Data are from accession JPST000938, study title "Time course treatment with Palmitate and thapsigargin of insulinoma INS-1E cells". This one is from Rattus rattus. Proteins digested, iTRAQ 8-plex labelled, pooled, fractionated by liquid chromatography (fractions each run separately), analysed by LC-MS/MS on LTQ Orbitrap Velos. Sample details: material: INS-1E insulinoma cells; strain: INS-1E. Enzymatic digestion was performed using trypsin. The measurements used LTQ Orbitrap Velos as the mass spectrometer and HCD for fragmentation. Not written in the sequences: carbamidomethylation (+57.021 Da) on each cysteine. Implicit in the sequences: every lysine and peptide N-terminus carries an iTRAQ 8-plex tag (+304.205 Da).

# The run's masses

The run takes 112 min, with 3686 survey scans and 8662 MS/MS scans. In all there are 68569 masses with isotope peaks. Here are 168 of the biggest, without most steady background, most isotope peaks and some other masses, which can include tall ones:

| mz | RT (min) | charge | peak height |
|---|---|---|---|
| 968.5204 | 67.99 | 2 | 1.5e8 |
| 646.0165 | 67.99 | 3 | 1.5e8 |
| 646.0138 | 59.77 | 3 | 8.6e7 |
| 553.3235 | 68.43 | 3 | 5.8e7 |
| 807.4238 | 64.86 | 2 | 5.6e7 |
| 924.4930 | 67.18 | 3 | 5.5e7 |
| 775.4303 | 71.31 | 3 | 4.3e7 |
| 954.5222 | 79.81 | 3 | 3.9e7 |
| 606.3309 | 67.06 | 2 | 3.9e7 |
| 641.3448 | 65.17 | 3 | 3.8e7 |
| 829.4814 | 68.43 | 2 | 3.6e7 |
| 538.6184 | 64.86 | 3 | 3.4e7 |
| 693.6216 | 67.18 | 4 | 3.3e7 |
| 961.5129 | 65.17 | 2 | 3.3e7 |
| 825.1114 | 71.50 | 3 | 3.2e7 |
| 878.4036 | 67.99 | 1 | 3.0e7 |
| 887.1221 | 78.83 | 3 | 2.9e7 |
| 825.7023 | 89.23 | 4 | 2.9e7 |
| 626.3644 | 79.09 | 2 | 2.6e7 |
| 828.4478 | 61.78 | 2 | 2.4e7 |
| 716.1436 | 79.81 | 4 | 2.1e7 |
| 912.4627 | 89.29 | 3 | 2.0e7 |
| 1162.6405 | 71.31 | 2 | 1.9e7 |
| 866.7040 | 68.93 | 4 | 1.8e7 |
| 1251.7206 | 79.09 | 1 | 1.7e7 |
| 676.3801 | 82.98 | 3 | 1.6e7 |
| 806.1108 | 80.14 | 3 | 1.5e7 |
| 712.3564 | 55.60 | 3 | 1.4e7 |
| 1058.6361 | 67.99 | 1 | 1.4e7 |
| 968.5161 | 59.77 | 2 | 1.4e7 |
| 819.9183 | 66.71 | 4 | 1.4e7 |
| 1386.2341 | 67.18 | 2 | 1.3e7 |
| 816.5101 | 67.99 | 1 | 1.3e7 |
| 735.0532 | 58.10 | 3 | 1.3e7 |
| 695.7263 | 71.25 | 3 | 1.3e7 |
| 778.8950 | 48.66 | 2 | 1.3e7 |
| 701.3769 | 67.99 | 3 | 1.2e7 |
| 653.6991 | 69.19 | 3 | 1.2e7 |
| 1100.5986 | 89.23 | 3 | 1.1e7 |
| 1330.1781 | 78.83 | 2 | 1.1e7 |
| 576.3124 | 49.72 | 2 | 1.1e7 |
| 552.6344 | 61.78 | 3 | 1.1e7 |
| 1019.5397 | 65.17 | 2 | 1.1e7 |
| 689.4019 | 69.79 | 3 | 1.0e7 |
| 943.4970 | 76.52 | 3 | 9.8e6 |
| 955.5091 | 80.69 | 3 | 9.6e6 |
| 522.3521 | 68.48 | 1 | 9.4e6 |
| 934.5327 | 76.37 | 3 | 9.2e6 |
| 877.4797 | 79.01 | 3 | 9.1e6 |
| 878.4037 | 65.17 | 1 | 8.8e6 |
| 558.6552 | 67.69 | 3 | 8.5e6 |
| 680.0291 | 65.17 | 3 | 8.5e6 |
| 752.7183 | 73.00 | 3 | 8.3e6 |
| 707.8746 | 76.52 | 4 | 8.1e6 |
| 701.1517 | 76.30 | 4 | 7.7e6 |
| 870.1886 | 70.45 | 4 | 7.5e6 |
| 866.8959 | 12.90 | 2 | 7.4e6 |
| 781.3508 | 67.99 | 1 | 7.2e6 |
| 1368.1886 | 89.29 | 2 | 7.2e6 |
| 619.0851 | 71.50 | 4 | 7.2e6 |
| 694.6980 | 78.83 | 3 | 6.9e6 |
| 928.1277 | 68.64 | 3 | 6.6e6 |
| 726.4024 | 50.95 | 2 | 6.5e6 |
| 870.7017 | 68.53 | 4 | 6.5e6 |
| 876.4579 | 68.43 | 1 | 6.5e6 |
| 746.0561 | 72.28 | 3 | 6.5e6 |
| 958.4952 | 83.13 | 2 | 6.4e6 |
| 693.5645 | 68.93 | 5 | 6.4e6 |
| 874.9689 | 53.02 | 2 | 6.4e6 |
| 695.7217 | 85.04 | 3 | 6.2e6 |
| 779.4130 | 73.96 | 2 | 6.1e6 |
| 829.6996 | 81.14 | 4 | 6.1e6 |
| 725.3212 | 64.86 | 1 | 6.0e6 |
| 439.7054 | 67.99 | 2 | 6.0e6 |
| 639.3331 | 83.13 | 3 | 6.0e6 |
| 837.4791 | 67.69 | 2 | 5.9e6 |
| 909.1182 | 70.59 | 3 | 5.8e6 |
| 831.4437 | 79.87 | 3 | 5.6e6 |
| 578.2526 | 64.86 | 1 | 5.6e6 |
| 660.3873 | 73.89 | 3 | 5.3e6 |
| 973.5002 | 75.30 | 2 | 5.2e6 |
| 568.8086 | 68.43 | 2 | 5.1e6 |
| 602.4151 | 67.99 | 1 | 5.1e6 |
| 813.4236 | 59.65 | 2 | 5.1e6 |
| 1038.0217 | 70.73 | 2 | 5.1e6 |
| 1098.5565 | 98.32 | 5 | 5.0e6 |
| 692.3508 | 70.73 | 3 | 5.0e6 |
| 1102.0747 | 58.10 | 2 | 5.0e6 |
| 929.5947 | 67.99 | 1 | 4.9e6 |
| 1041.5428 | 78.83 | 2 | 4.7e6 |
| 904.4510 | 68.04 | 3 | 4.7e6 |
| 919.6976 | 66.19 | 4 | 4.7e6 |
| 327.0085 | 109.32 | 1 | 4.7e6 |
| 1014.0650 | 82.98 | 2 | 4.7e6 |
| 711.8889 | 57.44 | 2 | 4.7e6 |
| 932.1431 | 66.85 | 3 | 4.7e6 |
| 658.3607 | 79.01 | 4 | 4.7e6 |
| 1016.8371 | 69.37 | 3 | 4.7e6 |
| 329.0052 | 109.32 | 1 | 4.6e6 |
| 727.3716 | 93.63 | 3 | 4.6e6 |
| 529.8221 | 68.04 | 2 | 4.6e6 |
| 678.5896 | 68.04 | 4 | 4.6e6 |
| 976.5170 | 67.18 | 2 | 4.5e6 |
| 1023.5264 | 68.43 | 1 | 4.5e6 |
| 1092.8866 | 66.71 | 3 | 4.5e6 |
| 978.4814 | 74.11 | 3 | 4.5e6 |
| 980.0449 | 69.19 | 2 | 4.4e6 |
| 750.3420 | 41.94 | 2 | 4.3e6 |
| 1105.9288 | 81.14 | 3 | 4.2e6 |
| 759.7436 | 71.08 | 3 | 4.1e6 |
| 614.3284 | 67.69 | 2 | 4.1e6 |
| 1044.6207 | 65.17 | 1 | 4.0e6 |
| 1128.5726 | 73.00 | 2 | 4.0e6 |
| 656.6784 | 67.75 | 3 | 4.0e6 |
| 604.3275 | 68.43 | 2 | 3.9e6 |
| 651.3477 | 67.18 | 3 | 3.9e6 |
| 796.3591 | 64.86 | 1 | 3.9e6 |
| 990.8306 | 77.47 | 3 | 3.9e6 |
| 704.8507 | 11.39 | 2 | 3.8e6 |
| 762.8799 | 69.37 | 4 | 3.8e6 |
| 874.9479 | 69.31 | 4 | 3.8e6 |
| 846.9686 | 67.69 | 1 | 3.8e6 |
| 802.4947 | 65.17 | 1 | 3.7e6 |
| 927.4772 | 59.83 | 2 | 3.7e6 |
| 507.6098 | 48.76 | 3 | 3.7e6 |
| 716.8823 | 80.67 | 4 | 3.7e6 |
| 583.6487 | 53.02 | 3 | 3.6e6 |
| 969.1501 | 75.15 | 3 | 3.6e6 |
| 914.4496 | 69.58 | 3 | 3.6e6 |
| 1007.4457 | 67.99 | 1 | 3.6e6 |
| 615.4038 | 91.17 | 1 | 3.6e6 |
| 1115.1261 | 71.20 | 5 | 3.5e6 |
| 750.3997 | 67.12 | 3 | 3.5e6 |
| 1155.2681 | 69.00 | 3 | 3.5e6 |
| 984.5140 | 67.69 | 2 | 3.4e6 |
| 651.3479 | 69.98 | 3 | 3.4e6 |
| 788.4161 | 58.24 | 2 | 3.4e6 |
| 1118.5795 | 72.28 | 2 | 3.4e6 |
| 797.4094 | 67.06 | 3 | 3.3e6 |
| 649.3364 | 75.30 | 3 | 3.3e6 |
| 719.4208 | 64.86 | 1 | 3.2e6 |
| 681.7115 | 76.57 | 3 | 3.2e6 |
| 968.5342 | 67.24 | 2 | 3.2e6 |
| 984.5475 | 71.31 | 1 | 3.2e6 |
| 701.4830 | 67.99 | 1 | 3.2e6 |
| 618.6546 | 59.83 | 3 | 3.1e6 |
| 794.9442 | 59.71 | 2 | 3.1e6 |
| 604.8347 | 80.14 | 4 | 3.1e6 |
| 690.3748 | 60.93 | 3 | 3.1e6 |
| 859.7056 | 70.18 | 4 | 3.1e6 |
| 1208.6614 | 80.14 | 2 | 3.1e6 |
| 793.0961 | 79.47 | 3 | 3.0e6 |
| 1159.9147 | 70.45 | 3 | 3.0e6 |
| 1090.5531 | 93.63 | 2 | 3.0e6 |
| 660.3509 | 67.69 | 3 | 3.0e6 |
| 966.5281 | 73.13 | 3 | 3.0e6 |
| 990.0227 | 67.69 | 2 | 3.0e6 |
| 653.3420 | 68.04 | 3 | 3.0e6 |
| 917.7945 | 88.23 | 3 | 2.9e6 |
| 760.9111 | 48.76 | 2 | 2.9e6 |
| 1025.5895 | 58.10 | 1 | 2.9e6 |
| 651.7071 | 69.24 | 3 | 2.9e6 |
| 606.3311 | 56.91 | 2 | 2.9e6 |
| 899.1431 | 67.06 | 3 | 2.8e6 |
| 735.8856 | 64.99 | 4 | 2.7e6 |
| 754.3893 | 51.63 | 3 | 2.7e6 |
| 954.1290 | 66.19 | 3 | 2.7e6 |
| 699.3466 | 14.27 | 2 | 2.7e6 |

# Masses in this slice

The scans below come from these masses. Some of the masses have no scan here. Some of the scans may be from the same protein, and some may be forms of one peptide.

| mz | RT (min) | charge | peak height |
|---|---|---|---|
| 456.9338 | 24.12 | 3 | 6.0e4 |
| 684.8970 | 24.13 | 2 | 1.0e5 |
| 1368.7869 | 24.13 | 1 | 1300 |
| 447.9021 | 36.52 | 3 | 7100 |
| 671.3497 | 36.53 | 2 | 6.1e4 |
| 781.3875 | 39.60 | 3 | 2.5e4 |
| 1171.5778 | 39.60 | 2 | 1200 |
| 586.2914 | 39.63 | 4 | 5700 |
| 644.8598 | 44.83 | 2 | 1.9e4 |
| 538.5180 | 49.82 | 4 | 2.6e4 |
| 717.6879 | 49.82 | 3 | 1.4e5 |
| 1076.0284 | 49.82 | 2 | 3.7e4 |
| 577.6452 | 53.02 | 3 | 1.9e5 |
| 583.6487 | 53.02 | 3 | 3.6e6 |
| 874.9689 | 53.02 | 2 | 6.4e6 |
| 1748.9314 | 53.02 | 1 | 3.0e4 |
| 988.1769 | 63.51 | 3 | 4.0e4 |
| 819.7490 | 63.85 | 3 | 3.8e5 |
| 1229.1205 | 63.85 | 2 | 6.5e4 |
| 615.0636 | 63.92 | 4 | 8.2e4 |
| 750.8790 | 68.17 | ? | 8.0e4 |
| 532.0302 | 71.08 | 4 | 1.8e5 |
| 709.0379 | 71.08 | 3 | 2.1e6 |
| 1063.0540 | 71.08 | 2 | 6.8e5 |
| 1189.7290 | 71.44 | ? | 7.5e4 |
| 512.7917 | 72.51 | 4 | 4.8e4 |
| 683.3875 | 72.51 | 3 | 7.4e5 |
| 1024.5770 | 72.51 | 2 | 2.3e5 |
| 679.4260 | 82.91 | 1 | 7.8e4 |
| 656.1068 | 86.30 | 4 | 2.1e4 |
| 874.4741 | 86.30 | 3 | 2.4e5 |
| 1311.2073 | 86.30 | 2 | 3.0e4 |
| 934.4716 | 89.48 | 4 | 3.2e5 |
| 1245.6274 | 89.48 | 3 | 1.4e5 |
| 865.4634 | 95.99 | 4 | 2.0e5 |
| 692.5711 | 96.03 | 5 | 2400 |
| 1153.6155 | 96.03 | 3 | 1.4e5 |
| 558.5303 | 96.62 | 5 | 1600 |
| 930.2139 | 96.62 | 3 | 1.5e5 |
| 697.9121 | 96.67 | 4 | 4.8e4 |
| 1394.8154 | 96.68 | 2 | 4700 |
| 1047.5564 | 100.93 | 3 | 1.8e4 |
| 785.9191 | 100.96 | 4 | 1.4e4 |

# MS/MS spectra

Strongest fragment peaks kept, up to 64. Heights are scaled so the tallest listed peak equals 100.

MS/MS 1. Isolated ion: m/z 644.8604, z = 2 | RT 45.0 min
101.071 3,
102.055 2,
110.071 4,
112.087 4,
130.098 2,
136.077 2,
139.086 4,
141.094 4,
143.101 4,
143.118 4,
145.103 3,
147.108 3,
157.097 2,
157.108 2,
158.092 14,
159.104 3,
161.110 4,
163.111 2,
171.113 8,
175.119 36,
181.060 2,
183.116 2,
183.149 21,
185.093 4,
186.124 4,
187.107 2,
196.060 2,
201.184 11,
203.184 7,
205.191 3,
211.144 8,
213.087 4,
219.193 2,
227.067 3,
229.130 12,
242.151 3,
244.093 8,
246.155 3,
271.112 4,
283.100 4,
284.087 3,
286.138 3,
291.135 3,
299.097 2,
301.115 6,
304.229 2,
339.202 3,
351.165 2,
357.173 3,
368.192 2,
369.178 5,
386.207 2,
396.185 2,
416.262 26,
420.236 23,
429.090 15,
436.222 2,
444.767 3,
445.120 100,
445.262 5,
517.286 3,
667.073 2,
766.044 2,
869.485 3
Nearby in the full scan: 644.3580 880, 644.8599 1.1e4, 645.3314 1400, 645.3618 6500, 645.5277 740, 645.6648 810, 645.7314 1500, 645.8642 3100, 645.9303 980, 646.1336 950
Interpreted peaks:
175.119  y1
246.155  y2
416.262  y4
869.485  y8
420.236  b1
517.286  b2
157.108  y1-18
158.092  y1-17
229.130  y2-17
242.151  int. GLA
286.138  int. DGL
301.115  int. QDG
339.202  int. PIQ
357.173  int. IQD
101.071  imm(Q)
112.087  imm(R-17)
Hits:
1) DPIQDGLAR (confidence 99%)

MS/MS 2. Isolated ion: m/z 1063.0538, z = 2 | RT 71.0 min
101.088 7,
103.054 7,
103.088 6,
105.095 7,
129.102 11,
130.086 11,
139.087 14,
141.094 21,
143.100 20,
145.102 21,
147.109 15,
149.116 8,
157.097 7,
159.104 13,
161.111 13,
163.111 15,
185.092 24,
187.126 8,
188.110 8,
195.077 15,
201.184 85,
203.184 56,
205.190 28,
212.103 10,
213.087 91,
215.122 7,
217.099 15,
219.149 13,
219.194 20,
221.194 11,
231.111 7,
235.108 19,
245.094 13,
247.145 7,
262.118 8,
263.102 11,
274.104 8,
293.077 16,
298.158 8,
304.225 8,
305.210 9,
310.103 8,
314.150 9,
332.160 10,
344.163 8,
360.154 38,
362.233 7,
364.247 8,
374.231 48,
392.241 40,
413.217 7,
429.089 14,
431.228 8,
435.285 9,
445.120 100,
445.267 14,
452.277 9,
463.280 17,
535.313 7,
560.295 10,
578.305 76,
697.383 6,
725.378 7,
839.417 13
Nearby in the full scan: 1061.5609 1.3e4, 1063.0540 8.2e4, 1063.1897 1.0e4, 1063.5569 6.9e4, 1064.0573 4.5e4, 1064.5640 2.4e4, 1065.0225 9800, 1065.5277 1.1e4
Interpreted peaks:
392.241  b1
463.280  b2
578.305  b3
725.378  b4
839.417  b5
445.267  b2-18
560.295  b3-18
364.247  a1
435.285  a2
697.383  a4
305.210  whole tag
Hits:
1) SADFNPDFVFTEK (confidence 90%)

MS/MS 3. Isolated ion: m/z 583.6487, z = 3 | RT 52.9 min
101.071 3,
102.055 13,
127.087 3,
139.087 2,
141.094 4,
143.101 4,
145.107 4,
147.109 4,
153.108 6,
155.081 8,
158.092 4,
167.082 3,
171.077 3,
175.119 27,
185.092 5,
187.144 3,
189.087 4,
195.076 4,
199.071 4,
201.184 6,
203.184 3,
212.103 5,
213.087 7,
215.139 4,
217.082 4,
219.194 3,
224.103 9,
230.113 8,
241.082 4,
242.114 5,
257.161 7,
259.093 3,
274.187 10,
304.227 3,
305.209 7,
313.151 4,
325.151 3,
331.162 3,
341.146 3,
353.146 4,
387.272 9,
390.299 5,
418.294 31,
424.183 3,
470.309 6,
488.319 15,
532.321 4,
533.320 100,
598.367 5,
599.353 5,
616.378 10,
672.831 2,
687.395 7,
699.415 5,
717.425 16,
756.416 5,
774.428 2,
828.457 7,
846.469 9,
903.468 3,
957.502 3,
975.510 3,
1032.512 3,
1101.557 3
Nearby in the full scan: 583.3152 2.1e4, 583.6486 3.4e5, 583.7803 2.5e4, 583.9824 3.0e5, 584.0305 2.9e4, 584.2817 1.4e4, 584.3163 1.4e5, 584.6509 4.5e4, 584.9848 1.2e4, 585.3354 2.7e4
Interpreted peaks:
175.119  y1
274.187  y2
387.272  y3
488.319  y4
616.378  y5
717.425  y6
846.469  y7
975.510  y8
418.294  b1
533.320  b2
687.395  b4
774.428  b5
903.468  b6
1032.512  b7
158.092  y1-17
257.161  y2-17
470.309  y4-18
598.367  y5-18
599.353  y5-17
699.415  y6-18
828.457  y7-18
957.502  y8-18
1101.557  y10-18
756.416  b5-18
390.299  a1
127.087  int. PG-28
155.081  int. PG
185.092  int. DP-28
187.144  int. TL-28
189.087  int. SE-28
199.071  int. SE-18
212.103  int. TQ-18
213.087  int. DP
215.139  int. TL
217.082  int. SE
224.103  int. PGS-18
230.113  int. TQ
241.082  int. EE-18
242.114  int. PGS
259.093  int. EE
313.151  int. TQT-18
331.162  int. TQT
101.071  imm(Q)
102.055  imm(E)
305.209  whole tag
Hits:
1) LDPGSEETQTLVR (confidence 99%)

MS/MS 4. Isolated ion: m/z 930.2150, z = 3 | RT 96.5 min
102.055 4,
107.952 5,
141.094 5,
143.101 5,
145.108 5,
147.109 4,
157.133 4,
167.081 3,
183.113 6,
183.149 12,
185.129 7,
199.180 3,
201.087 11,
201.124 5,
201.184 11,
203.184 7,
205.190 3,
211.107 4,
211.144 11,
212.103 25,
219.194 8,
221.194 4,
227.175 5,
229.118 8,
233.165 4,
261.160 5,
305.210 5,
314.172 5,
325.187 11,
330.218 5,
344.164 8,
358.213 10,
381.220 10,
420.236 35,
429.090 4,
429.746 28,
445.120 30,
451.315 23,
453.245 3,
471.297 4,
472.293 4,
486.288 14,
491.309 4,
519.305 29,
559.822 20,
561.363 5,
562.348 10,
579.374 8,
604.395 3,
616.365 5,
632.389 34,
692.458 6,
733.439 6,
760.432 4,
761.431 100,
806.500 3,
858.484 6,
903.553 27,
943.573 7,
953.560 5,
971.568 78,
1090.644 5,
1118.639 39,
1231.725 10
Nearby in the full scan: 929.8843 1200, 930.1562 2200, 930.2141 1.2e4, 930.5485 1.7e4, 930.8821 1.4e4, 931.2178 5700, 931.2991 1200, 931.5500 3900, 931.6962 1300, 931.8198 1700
Interpreted peaks:
451.315  y1
579.374  y2
692.458  y3
806.500  y4
903.553  y5
420.236  b1
519.305  b2
632.389  b3
761.431  b4
858.484  b5
971.568  b6
1118.639  b7
1231.725  b8
561.363  y2-18
562.348  y2-17
953.560  b6-18
491.309  a2
604.395  a3
733.439  a4
943.573  a6
1090.644  a7
157.133  int. LA-28
183.149  int. PL-28
185.129  int. LA
199.180  int. LL-28
201.087  int. AE
201.124  int. EV-28
211.107  int. EV-18
211.144  int. PL
212.103  int. PN
227.175  int. LL
229.118  int. EV
233.165  int. LF-28
261.160  int. LF
314.172  int. LAE
325.187  int. IPN
358.213  int. PLF
453.245  int. PNIQ
471.297  int. PLFL
102.055  imm(E)
305.210  whole tag
Hits:
1) DVIEPLFLLAEVEIPNIQK (confidence 99%)

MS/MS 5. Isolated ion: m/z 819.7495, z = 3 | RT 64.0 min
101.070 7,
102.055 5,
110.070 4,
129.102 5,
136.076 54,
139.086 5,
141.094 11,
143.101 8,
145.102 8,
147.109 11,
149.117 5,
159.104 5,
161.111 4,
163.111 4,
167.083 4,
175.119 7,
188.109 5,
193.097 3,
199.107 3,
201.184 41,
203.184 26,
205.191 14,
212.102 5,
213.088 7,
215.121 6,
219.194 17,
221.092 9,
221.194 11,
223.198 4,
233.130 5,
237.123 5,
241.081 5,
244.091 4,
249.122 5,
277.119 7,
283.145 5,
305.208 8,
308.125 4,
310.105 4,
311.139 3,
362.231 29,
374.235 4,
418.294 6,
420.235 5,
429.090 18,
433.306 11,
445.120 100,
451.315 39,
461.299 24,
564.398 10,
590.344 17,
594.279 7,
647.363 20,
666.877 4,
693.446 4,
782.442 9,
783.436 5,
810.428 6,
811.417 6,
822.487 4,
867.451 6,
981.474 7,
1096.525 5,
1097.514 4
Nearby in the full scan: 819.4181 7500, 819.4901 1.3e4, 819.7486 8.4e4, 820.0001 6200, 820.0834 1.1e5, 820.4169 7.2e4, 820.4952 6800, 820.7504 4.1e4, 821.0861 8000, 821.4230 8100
Interpreted peaks:
451.315  y1
564.398  y2
693.446  y3
822.487  y4
362.231  b1
461.299  b2
590.344  b3
647.363  b4
810.428  b5
867.451  b6
981.474  b7
1096.525  b8
433.306  a2
782.442  a5
101.070  imm(Q)
102.055  imm(E)
136.076  imm(Y)
305.208  whole tag
783.436  a5 isotope
1097.514  b8 isotope
Hits:
1) GVEGYGNDQTYFEEIK (confidence 99%)

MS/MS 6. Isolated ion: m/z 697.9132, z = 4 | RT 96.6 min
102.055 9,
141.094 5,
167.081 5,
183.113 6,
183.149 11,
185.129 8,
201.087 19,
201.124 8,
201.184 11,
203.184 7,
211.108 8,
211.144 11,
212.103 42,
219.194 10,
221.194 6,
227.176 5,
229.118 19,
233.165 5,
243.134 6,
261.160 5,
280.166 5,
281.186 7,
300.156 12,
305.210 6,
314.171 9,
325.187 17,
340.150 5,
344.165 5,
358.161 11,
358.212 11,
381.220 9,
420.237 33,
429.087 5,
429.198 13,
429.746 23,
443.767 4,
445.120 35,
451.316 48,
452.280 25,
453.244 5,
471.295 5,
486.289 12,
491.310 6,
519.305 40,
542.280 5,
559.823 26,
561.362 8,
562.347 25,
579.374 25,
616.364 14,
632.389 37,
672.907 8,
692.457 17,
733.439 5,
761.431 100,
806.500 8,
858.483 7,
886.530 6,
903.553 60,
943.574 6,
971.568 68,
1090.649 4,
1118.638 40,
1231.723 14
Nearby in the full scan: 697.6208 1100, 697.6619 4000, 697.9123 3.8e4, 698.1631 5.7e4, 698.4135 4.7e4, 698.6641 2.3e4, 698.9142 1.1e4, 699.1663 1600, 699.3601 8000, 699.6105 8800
The same neutral mass as scan 4, at another charge and at about the same time. Recurring here: scan 4's b6, b7, b8, y1, y2, y3, y4 and y5.
Interpreted peaks:
451.316  y1
579.374  y2
692.457  y3
806.500  y4
903.553  y5
452.280  y5^2
420.237  b1
519.305  b2
632.389  b3
761.431  b4
858.483  b5
971.568  b6
1118.638  b7
1231.723  b8
561.362  y2-18
562.347  y2-17
886.530  y5-17
443.767  y5-17^2
491.310  a2
733.439  a4
943.574  a6
1090.649  a7
183.149  int. PL-28
185.129  int. LA
201.087  int. AE
201.124  int. EV-28
211.108  int. EV-18
211.144  int. PL
212.103  int. PN
227.176  int. LL
229.118  int. EV
233.165  int. LF-28
243.134  int. IE
261.160  int. LF
300.156  int. AEV
314.171  int. LAE
325.187  int. IPN
340.150  int. EVE-18
358.161  int. EVE
358.212  int. PLF
429.198  int. AEVE
453.244  int. PNIQ
471.295  int. PLFL
102.055  imm(E)
305.210  whole tag
Hits:
1) DVIEPLFLLAEVEIPNIQK (confidence 99%)

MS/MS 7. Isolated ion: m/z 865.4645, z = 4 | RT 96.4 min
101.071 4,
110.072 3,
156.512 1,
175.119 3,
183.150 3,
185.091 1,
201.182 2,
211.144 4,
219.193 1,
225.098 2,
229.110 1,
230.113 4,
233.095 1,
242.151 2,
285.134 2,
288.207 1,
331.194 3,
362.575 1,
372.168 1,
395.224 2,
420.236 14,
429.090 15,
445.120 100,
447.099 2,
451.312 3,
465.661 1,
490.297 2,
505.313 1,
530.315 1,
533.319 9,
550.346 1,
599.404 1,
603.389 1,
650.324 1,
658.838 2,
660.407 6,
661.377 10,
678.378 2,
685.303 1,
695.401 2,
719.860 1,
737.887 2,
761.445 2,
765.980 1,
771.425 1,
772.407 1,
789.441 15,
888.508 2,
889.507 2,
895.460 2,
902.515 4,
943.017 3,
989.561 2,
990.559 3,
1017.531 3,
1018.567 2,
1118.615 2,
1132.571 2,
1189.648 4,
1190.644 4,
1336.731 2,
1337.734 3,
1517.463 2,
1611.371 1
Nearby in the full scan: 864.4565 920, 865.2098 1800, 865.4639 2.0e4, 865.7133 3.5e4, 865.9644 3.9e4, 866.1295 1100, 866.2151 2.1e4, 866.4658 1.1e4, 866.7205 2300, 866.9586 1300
Interpreted peaks:
175.119  y1
288.207  y2
490.297  y4
603.389  y5
660.407  y6
395.224  y7^2
888.508  y8
989.561  y9
1118.615  y10
1189.648  y11
1336.731  y12
420.236  b1
533.319  b2
661.377  b3
789.441  b4
902.515  b5
1017.531  b6
1132.571  b7
990.559  y18-17^2
771.425  b4-18
772.407  b4-17
505.313  a2
761.445  a4
372.168  int. SHF
101.071  imm(Q)
110.072  imm(H)
1190.644  y11 isotope
1337.734  y12 isotope
Hits:
1) DLQQLDDTTQLPLLSHFAETVEGLTTIR (confidence 99%)

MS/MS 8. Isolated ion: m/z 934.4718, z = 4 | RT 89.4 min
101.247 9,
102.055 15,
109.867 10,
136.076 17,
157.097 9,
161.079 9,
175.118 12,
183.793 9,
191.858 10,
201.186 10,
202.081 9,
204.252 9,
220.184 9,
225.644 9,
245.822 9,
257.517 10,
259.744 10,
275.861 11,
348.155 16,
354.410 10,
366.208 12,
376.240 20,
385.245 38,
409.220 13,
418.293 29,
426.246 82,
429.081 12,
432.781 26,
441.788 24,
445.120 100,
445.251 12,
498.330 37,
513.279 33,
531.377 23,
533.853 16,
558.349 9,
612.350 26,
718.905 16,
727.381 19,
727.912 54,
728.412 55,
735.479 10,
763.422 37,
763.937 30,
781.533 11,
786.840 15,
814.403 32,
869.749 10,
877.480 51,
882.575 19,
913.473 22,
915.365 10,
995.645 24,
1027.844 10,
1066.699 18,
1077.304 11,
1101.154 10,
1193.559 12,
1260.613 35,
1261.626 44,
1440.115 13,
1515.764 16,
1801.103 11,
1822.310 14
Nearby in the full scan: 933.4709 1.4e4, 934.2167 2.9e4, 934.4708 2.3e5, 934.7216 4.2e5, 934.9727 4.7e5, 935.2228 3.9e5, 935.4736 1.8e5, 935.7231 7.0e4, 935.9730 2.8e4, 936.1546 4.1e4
Interpreted peaks:
175.118  y1
426.246  y4
513.279  y5
612.350  y6
727.381  y7
814.403  y8
913.473  y9
1260.613  y12
418.293  b1
531.377  b2
385.245  b4^2
882.575  b5
441.788  b5^2
995.645  b6
498.330  b6^2
1066.699  b7
533.853  b7^2
727.912  b11^2
763.422  b12^2
877.480  b14^2
409.220  y4-17
376.240  b4-18^2
432.781  b5-18^2
718.905  b11-18^2
348.155  int. PSY
102.055  imm(E)
136.076  imm(Y)
728.412  b11^2 isotope
763.937  b12^2 isotope
1261.626  y12 isotope
Hits:
1) ILHTLLASGEDALDFTQESEPSYVSDVSPPGR (confidence 99%)

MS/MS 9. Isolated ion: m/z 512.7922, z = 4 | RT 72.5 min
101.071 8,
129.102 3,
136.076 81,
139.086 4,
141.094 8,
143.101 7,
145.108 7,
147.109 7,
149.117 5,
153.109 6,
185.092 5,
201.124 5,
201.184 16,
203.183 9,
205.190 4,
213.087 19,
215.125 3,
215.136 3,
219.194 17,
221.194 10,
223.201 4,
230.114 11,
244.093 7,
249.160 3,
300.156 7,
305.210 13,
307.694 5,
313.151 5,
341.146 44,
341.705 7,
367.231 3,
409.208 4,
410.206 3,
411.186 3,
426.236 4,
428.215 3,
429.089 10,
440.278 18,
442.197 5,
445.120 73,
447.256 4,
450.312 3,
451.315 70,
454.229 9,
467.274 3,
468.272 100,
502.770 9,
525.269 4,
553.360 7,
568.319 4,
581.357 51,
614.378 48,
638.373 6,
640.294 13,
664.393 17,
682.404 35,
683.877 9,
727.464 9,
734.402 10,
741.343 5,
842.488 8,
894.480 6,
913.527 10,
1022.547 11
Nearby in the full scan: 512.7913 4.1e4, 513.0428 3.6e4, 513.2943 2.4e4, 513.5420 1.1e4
Interpreted peaks:
451.315  y1
614.378  y2
307.694  y2^2
727.464  y3
842.488  y4
913.527  y5
683.877  y9^2
734.402  y10^2
468.272  b1
581.357  b2
682.404  b3
894.480  b5
1022.547  b6
664.393  b3-18
440.278  a1
553.360  a2
185.092  int. PD-28
213.087  int. PD
215.136  int. IT
244.093  int. DQ
300.156  int. LAD
341.146  int. PDQ
428.215  int. DQLA
442.197  int. TPDQ
454.229  int. PDQL
525.269  int. PDQLA
640.294  int. PDQLAD
101.071  imm(Q)
136.076  imm(Y)
305.210  whole tag
Hits:
1) YITPDQLADLYK (confidence 99%)

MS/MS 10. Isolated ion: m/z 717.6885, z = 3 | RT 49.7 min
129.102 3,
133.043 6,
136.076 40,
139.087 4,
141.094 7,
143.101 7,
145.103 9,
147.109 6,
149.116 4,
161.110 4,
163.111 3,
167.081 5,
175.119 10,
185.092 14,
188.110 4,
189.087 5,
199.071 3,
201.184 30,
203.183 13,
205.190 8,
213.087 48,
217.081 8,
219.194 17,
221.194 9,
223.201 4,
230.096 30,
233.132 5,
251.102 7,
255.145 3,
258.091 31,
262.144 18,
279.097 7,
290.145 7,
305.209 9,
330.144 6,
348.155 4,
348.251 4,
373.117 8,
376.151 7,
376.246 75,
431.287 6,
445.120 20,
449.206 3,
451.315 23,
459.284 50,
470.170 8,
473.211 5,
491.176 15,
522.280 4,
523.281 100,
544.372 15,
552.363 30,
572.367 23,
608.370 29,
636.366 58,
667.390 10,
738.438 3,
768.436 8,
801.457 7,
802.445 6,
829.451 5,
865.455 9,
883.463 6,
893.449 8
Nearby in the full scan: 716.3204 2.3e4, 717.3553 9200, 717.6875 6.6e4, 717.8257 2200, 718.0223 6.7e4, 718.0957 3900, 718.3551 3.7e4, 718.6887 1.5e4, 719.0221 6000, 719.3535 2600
Interpreted peaks:
451.315  y1
552.363  y2
667.390  y3
768.436  y4
883.463  y5
376.246  b1
523.281  b2
636.366  b3
893.449  b5
865.455  y5-18
459.284  b2-64
572.367  b3-64
829.451  b5-64
348.251  a1
608.370  a3
185.092  int. PD-28
189.087  int. DT-28
199.071  int. DT-18
213.087  int. PD
217.081  int. DT
230.096  int. PC-28
251.102  int. DY-28
258.091  int. PC
279.097  int. DY
373.117  int. CPD
376.151  int. PDY
470.170  int. PCPD
491.176  int. PDYD
133.043  imm(C(cam))
136.076  imm(Y)
305.209  whole tag
Hits:
1) AM[Oxidation]LPCPDYDTDTK (confidence 99%)

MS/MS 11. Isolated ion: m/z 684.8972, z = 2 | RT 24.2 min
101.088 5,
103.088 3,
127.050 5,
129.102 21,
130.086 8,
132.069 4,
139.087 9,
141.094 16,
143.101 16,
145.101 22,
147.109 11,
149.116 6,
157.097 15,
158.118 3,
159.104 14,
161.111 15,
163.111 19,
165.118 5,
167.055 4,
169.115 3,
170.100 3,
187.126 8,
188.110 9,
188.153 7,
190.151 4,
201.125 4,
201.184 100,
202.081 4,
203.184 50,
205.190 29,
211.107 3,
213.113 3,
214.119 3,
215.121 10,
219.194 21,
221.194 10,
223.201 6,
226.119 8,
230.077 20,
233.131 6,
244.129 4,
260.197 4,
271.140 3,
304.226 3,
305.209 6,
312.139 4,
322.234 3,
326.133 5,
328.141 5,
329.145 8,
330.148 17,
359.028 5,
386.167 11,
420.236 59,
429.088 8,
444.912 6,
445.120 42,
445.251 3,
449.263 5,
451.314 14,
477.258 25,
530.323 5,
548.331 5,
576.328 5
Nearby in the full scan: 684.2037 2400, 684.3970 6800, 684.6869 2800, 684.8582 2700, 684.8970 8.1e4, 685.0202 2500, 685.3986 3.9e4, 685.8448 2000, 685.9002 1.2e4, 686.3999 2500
Interpreted peaks:
451.314  y1
420.236  b1
477.258  b2
576.328  b3
449.263  a2
548.331  a3
305.209  whole tag
Hits:
1) DGVNDIK (confidence 90%)

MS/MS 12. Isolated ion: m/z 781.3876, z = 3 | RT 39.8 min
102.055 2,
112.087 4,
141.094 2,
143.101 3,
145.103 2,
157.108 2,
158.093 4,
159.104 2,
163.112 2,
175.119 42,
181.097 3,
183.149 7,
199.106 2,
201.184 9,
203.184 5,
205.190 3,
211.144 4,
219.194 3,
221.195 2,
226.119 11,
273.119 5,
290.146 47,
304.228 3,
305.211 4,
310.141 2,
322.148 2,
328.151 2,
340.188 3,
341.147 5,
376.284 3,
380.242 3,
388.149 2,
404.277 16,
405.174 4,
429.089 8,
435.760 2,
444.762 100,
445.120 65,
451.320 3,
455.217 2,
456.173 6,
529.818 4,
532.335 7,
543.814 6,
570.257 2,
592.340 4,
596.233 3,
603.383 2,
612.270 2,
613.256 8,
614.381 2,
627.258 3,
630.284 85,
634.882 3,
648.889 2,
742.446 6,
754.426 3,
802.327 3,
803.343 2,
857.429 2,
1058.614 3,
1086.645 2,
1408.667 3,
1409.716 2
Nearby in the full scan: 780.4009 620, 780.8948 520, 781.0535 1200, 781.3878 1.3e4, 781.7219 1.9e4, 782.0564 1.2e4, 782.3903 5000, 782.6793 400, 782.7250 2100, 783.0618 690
Interpreted peaks:
175.119  y1
290.146  y2
405.174  y3
630.284  y5
802.327  y7
404.277  b1
532.335  b2
603.383  b3
380.242  b4^2
1086.645  b7
543.814  b7^2
592.340  b8^2
648.889  b9^2
157.108  y1-18
158.093  y1-17
273.119  y2-17
388.149  y3-17
612.270  y5-18
613.256  y5-17
742.446  b4-17
376.284  a1
1058.614  a7
181.097  int. PT-18
183.149  int. PL-28
199.106  int. PT
211.144  int. PL
226.119  int. PQ
310.141  int. PTE-18
328.151  int. PTE
340.188  int. EPL
341.147  int. DPQ
455.217  int. PLED
456.173  int. DPQD
627.258  int. PLEDGD
102.055  imm(E)
112.087  imm(R-17)
305.211  whole tag
803.343  y7 isotope
Hits:
1) VQARPTEPLEDGDPQDDR (confidence 99%)

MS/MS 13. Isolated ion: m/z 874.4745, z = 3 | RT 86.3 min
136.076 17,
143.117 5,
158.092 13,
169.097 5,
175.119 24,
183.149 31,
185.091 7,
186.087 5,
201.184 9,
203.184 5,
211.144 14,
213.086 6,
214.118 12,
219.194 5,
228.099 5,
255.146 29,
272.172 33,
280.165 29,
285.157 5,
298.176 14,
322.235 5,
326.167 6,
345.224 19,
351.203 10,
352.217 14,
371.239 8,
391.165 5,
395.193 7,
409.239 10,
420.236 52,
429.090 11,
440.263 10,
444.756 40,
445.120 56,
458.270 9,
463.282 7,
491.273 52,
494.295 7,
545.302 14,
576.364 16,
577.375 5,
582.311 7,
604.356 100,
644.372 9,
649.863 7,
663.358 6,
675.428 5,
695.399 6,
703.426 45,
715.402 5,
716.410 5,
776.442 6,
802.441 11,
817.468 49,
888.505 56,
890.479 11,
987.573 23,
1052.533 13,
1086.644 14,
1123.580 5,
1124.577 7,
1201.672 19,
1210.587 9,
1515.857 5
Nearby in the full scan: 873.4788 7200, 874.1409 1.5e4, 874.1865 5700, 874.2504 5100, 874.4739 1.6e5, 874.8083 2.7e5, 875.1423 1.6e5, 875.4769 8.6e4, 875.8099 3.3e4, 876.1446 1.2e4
Interpreted peaks:
175.119  y1
272.172  y2
371.239  y3
458.270  y4
545.302  y5
644.372  y6
715.402  y7
802.441  y8
1052.533  y10
1123.580  y11
1210.587  y12
420.236  b1
491.273  b2
604.356  b3
703.426  b4
817.468  b5
888.505  b6
987.573  b7
1086.644  b8
1201.672  b9
158.092  y1-17
255.146  y2-17
440.263  y4-18
463.282  a2
576.364  a3
675.428  a4
183.149  int. PL-28
185.091  int. DP-28
186.087  int. NA
211.144  int. PL
213.086  int. DP
214.118  int. VN
280.165  int. PLS-18
285.157  int. VNA
298.176  int. PLS
326.167  int. DPL
136.076  imm(Y)
577.375  a3 isotope
Hits:
1) DALVNAVVDPLSAYSSAVSSVPR (confidence 99%)

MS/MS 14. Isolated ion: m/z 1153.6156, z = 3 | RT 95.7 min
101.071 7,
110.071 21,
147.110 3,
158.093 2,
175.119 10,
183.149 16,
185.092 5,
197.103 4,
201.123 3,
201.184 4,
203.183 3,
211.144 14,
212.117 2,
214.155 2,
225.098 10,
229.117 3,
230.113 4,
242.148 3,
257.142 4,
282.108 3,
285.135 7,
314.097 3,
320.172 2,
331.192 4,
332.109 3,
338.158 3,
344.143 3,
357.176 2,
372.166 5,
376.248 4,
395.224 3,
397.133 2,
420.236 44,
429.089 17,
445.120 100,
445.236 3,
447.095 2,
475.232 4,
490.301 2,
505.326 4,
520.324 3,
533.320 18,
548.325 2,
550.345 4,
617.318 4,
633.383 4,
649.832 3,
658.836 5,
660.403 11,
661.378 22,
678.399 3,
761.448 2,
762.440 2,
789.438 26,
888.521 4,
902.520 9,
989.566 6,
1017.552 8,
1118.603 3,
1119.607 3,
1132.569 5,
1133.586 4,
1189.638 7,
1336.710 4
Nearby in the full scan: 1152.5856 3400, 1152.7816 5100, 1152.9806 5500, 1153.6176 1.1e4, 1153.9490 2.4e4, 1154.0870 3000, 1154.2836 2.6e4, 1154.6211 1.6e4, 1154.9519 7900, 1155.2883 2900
Same neutral mass as scan 7, at another charge. The peaks in common include that scan's y4, y6, y7^2, y8, y9, y10, y11 and y12.
Interpreted peaks:
175.119  y1
490.301  y4
660.403  y6
395.224  y7^2
888.521  y8
989.566  y9
1118.603  y10
1189.638  y11
1336.710  y12
420.236  b1
533.320  b2
661.378  b3
789.438  b4
902.520  b5
1017.552  b6
1132.569  b7
158.093  y1-17
505.326  a2
633.383  a3
761.448  a4
183.149  int. LP-28
197.103  int. SH-28
201.123  int. LS
211.144  int. LP
214.155  int. LQ-28
225.098  int. SH
229.117  int. LD
230.113  int. TQ
242.148  int. LQ
257.142  int. HF-28
285.135  int. HF
314.097  int. DDT-18
332.109  int. DDT
344.143  int. LDD
357.176  int. QLD
372.166  int. SHF
548.325  int. PLLSH
101.071  imm(Q)
110.071  imm(H)
1119.607  y10 isotope
1133.586  b7 isotope
Hits:
1) DLQQLDDTTQLPLLSHFAETVEGLTTIR (confidence 99%)

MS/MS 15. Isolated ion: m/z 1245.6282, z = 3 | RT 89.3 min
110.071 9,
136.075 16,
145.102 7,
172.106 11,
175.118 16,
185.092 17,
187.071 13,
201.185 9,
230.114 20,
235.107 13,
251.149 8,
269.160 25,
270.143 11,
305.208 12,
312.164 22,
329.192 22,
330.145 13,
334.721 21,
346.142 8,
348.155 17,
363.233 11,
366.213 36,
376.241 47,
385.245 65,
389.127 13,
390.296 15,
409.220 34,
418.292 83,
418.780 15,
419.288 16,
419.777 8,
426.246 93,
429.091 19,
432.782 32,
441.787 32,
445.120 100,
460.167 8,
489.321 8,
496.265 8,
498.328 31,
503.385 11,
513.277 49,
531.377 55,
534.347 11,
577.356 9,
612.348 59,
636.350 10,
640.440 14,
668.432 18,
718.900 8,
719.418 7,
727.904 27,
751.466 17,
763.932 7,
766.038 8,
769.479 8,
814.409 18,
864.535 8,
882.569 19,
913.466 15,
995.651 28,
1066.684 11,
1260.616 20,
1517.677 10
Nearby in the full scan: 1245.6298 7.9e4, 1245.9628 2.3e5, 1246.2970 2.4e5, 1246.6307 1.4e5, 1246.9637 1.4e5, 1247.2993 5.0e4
The same neutral mass as scan 8, at another charge and at about the same time. Shared peaks include scan 8's b11^2, y1, y4, y5, y6, y8, y9 and y12.
Interpreted peaks:
175.118  y1
329.192  y3
426.246  y4
513.277  y5
612.348  y6
814.409  y8
913.466  y9
1260.616  y12
418.292  b1
531.377  b2
668.432  b3
334.721  b3^2
769.479  b4
385.245  b4^2
882.569  b5
441.787  b5^2
995.651  b6
498.328  b6^2
1066.684  b7
577.356  b8^2
727.904  b11^2
312.164  y3-17
409.220  y4-17
751.466  b4-18
376.241  b4-18^2
432.782  b5-18^2
489.321  b6-18^2
718.900  b11-18^2
390.296  a1
503.385  a2
640.440  a3
185.092  int. PS
187.071  int. GE
230.114  int. TQ
251.149  int. LH
330.145  int. PSY-18
348.155  int. PSY
389.127  int. SGED
110.071  imm(H)
136.075  imm(Y)
305.208  whole tag
419.288  b1 isotope
Hits:
1) ILHTLLASGEDALDFTQESEPSYVSDVSPPGR (confidence 99%)

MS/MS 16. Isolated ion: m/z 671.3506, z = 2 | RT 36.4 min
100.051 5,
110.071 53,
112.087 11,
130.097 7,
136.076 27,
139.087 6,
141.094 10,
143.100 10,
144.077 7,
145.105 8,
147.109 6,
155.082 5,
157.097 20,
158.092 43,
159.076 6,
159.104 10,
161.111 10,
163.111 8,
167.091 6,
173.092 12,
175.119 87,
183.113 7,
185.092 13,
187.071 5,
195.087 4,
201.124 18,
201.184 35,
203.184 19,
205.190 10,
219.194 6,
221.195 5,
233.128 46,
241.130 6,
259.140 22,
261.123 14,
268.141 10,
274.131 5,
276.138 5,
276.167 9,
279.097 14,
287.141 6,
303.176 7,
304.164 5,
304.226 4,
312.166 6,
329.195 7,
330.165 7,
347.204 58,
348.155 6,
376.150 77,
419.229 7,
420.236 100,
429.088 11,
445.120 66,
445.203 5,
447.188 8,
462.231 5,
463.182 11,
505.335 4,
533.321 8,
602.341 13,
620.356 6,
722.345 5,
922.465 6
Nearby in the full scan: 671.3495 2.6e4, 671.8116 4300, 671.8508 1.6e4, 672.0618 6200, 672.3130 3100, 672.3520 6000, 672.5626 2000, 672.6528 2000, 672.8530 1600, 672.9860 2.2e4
Interpreted peaks:
175.119  y1
276.167  y2
347.204  y3
462.231  y4
722.345  y6
922.465  y8
420.236  b1
533.321  b2
620.356  b3
158.092  y1-17
259.140  y2-17
329.195  y3-18
445.203  y4-17
602.341  b3-18
348.155  int. SPY
376.150  int. PYD
447.188  int. PYDA
463.182  int. SPYD
112.087  imm(R-17)
136.076  imm(Y)
Hits:
1) DISPYDATR (confidence 99%)

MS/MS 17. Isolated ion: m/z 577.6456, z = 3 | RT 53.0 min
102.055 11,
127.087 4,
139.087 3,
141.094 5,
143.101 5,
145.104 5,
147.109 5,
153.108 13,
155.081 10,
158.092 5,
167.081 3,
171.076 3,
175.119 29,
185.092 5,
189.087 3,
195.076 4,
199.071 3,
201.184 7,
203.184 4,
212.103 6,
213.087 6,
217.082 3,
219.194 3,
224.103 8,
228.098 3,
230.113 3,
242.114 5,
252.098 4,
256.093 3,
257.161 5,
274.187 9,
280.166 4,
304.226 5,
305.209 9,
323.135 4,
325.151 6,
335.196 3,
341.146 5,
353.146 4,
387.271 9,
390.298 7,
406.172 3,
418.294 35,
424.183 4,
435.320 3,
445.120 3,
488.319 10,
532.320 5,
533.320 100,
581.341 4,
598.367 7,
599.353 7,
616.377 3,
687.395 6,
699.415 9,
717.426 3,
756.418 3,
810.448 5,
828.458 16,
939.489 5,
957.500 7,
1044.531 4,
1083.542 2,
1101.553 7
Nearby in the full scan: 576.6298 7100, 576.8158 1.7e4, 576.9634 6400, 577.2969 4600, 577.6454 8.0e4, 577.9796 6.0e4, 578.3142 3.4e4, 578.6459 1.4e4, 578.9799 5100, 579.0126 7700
Compared with scan 3, the neutral mass is about 18.01 Da lighter. Recurring here: that scan's b1, b2, b4, y1, y2, y3, y4 and y5. Shifted by that mass: scan 3's y6 to 699.415, y7 to 828.458, y8 to 957.500.
Interpreted peaks:
175.119  y1
274.187  y2
387.271  y3
488.319  y4
616.377  y5
699.415  y6
828.458  y7
957.500  y8
1044.531  y9
1101.553  y10
418.294  b1
533.320  b2
687.395  b4
158.092  y1-17
257.161  y2-17
598.367  y5-18
599.353  y5-17
810.448  y7-18
939.489  y8-18
1083.542  y10-18
756.418  b5-18
390.298  a1
127.087  int. PG-28
155.081  int. PG
185.092  int. DP-28
189.087  int. SE-28
199.071  int. SE-18
212.103  int. T[Dehydrated]Q
213.087  int. DP
217.082  int. SE
224.103  int. PGS-18
230.113  int. QT
242.114  int. PGS
323.135  int. ET[Dehydrated]Q-18
341.146  int. ET[Dehydrated]Q
102.055  imm(E)
305.209  whole tag
Hits:
1) LDPGSEET[Dehydrated]QTLVR (confidence 55%)
2) LDPGSEE[Dehydrated]TQTLVR (confidence 35%)
3) something else (confidence 10%)
Same sequence; the site is what is uncertain.

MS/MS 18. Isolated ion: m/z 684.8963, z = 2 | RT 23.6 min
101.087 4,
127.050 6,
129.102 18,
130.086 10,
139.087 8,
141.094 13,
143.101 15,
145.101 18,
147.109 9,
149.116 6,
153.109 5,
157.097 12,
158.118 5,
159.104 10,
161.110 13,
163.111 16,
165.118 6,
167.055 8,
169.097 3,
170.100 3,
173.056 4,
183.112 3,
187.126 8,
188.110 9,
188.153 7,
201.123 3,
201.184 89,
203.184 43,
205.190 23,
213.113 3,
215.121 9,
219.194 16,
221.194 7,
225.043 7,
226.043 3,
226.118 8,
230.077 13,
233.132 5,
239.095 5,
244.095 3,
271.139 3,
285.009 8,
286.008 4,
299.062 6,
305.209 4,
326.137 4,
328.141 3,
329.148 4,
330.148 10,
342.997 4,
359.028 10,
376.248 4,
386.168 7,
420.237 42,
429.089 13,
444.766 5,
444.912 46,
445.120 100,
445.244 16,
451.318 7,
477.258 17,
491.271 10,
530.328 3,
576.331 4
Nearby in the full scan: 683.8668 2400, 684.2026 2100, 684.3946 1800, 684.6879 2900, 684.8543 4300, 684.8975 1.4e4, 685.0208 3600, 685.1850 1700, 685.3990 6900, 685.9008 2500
Same precursor as scan 11. Recurring here: scan 11's b1, b2, b3 and y1.
Interpreted peaks:
451.318  y1
420.237  b1
477.258  b2
576.331  b3
305.209  whole tag
Hits:
1) DGVNDIK (confidence 90%)

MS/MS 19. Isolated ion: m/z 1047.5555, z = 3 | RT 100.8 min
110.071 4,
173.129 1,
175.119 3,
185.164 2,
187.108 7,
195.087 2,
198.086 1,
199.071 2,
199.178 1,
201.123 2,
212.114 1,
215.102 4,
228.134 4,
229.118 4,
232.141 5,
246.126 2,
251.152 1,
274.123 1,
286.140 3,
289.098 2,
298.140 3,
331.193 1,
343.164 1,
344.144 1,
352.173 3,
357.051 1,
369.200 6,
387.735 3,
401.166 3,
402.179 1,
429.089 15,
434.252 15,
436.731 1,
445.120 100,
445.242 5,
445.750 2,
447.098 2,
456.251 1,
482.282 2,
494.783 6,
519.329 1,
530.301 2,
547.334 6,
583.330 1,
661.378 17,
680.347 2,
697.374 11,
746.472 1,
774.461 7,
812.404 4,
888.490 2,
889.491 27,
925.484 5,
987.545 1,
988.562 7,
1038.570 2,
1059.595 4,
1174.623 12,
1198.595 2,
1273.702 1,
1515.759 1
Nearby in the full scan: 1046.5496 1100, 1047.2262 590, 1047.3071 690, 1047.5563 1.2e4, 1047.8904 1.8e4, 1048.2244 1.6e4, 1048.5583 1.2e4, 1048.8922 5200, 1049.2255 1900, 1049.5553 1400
Interpreted peaks:
175.119  y1
232.141  y2
369.200  y3
482.282  y4
583.330  y5
697.374  y6
812.404  y7
925.484  y8
1038.570  y9
1198.595  y10
434.252  b1
547.334  b2
661.378  b3
774.461  b4
889.491  b5
988.562  b6
1059.595  b7
1174.623  b8
1273.702  b9
352.173  y3-17
680.347  y6-17
746.472  a4
173.129  int. SL-28
187.108  int. DV-28
195.087  int. HG
201.123  int. SL
215.102  int. DV
228.134  int. LN
229.118  int. ID
246.126  int. CI-28
251.152  int. IH
274.123  int. CI
286.140  int. DVA
289.098  int. QC
343.164  int. NID
344.144  int. DVE
401.166  int. DVAD
402.179  int. QCI
456.251  int. LNID
110.071  imm(H)
Hits:
1) ELNIDVADVESLLVQCILDNTIHGR (confidence 99%)

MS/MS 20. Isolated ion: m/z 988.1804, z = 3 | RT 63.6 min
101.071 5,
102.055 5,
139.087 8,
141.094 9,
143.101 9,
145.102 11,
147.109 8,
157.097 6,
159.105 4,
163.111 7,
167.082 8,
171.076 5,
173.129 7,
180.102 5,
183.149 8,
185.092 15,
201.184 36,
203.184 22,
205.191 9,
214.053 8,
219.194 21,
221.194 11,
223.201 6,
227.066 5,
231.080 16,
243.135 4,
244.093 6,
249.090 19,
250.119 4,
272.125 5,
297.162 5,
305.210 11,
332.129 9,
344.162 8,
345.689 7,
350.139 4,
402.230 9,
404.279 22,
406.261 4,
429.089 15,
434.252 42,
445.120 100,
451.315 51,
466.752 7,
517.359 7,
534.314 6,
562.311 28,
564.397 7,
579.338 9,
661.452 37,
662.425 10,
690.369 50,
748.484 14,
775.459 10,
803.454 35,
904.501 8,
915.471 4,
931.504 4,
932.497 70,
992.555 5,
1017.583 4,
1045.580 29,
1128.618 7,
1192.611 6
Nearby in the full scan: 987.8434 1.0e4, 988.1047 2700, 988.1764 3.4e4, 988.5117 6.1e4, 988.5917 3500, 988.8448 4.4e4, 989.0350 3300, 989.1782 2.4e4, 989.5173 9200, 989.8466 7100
Interpreted peaks:
451.315  y1
564.397  y2
661.452  y3
748.484  y4
992.555  y6
434.252  b1
562.311  b2
690.369  b3
803.454  b4
932.497  b5
1045.580  b6
1192.611  b7
915.471  b5-17
1128.618  b7-64
406.261  a1
534.314  a2
775.459  a4
904.501  a5
1017.583  a6
157.097  int. SP-28
167.082  int. SP-18
185.092  int. SP
231.080  int. M[Oxidation]T-18
243.135  int. LE
244.093  int. QD
249.090  int. M[Oxidation]T
332.129  int. TM[Oxidation]T-18
350.139  int. TM[Oxidation]T
101.071  imm(Q)
102.055  imm(E)
305.210  whole tag
Hits:
1) EQQLELM[Oxidation]TM[Oxidation]TTSLQDESPLK (confidence 99%)

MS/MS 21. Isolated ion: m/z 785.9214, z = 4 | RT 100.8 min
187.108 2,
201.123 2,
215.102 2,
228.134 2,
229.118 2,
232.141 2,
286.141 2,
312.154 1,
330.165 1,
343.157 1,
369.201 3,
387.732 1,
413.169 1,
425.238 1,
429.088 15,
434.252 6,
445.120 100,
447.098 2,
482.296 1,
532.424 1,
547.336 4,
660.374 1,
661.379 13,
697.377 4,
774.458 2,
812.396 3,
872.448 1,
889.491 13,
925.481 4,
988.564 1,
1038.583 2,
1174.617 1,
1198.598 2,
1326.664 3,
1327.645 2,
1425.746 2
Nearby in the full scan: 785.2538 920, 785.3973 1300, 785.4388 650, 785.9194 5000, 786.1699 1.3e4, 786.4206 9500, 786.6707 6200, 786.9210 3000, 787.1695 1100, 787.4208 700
Same neutral mass as scan 19, in a different charge state and at about the same time. The peaks in common include that scan's b8, y2, y3, y6, y7, y8, y9 and y10.
Interpreted peaks:
232.141  y2
369.201  y3
482.296  y4
697.377  y6
812.396  y7
925.481  y8
1038.583  y9
1198.598  y10
1326.664  y11
1425.746  y12
434.252  b1
547.336  b2
661.379  b3
774.458  b4
889.491  b5
988.564  b6
1174.617  b8
872.448  b5-17
286.141  int. DVA
312.154  int. ESL-18
330.165  int. ESL
343.157  int. NID
1327.645  y11 isotope
Hits:
1) ELNIDVADVESLLVQCILDNTIHGR (confidence 99%)

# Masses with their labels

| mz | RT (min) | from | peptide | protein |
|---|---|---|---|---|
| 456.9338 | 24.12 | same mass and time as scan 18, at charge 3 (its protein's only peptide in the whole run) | DGVNDIK | Prkacb (rests on one peptide) |
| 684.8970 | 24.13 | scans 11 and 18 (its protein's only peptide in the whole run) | DGVNDIK | Prkacb (rests on one peptide) |
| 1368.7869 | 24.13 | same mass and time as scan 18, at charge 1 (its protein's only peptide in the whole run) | DGVNDIK | Prkacb (rests on one peptide) |
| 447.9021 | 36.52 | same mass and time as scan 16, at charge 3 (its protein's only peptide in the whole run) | DISPYDATR | Ptpn4 (rests on one peptide) |
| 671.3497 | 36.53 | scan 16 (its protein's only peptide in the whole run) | DISPYDATR | Ptpn4 (rests on one peptide) |
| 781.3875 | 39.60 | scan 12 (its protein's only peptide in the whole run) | VQARPTEPLEDGDPQDDR | Pwp1 (rests on one peptide) |
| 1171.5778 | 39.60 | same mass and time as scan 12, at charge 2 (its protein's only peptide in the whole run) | VQARPTEPLEDGDPQDDR | Pwp1 (rests on one peptide) |
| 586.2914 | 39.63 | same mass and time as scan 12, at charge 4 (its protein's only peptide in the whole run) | VQARPTEPLEDGDPQDDR | Pwp1 (rests on one peptide) |
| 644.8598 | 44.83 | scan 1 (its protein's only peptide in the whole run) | DPIQDGLAR | Slc25a53 (rests on one peptide) |
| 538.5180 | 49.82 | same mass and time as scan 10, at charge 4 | AM[Oxidation]LPCPDYDTDTK | Ascc3 |
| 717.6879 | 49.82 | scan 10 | AM[Oxidation]LPCPDYDTDTK | Ascc3 |
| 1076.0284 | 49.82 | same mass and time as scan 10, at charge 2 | AM[Oxidation]LPCPDYDTDTK | Ascc3 |
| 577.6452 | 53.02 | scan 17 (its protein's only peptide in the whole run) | LDPGSEET[Dehydrated]QTLVR (site uncertain) | Eef1g (rests on one peptide) |
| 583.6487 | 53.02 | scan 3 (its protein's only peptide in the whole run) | LDPGSEETQTLVR | Eef1g (rests on one peptide) |
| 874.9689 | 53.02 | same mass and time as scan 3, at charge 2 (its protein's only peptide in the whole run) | LDPGSEETQTLVR | Eef1g (rests on one peptide) |
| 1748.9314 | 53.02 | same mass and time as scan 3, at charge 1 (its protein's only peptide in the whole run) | LDPGSEETQTLVR | Eef1g (rests on one peptide) |
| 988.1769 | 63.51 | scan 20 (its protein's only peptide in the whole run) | EQQLELM[Oxidation]TM[Oxidation]TTSLQDESPLK | Trim59 (rests on one peptide) |
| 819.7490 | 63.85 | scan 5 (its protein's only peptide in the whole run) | GVEGYGNDQTYFEEIK | Supt6h (rests on one peptide) |
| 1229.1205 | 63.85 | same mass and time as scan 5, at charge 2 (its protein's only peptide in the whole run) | GVEGYGNDQTYFEEIK | Supt6h (rests on one peptide) |
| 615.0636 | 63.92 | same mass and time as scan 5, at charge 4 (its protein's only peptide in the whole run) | GVEGYGNDQTYFEEIK | Supt6h (rests on one peptide) |
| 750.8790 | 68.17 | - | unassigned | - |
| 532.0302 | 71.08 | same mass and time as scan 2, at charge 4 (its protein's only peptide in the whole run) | SADFNPDFVFTEK | Ddx27 (rests on one peptide) |
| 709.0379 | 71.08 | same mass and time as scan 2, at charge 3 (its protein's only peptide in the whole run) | SADFNPDFVFTEK | Ddx27 (rests on one peptide) |
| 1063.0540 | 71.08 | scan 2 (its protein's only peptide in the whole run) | SADFNPDFVFTEK | Ddx27 (rests on one peptide) |
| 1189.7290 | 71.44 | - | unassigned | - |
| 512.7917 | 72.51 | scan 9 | YITPDQLADLYK | Eno1 |
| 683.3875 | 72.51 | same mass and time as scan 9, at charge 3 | YITPDQLADLYK | Eno1 |
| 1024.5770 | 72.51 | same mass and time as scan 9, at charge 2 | YITPDQLADLYK | Eno1 |
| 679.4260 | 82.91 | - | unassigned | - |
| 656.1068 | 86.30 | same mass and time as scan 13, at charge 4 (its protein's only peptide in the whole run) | DALVNAVVDPLSAYSSAVSSVPR | Sec24b (rests on one peptide) |
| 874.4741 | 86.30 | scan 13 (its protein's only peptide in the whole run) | DALVNAVVDPLSAYSSAVSSVPR | Sec24b (rests on one peptide) |
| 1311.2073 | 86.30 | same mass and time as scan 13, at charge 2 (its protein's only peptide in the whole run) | DALVNAVVDPLSAYSSAVSSVPR | Sec24b (rests on one peptide) |
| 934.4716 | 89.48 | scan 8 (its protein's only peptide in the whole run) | ILHTLLASGEDALDFTQESEPSYVSDVSPPGR | Nup93 (rests on one peptide) |
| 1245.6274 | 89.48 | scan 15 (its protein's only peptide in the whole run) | ILHTLLASGEDALDFTQESEPSYVSDVSPPGR | Nup93 (rests on one peptide) |
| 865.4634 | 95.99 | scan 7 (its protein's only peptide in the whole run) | DLQQLDDTTQLPLLSHFAETVEGLTTIR | Abcc8 (rests on one peptide) |
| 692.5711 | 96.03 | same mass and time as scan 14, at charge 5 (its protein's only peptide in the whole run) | DLQQLDDTTQLPLLSHFAETVEGLTTIR | Abcc8 (rests on one peptide) |
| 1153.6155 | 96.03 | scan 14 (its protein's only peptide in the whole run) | DLQQLDDTTQLPLLSHFAETVEGLTTIR | Abcc8 (rests on one peptide) |
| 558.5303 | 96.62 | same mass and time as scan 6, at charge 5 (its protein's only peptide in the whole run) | DVIEPLFLLAEVEIPNIQK | Arhgap44 (rests on one peptide) |
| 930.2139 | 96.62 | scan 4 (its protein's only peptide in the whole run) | DVIEPLFLLAEVEIPNIQK | Arhgap44 (rests on one peptide) |
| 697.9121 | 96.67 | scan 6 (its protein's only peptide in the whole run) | DVIEPLFLLAEVEIPNIQK | Arhgap44 (rests on one peptide) |
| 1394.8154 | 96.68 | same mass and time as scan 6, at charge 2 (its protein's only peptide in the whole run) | DVIEPLFLLAEVEIPNIQK | Arhgap44 (rests on one peptide) |
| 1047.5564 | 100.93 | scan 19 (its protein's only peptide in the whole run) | ELNIDVADVESLLVQCILDNTIHGR | Cops2 (rests on one peptide) |
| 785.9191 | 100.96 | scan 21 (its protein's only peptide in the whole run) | ELNIDVADVESLLVQCILDNTIHGR | Cops2 (rests on one peptide) |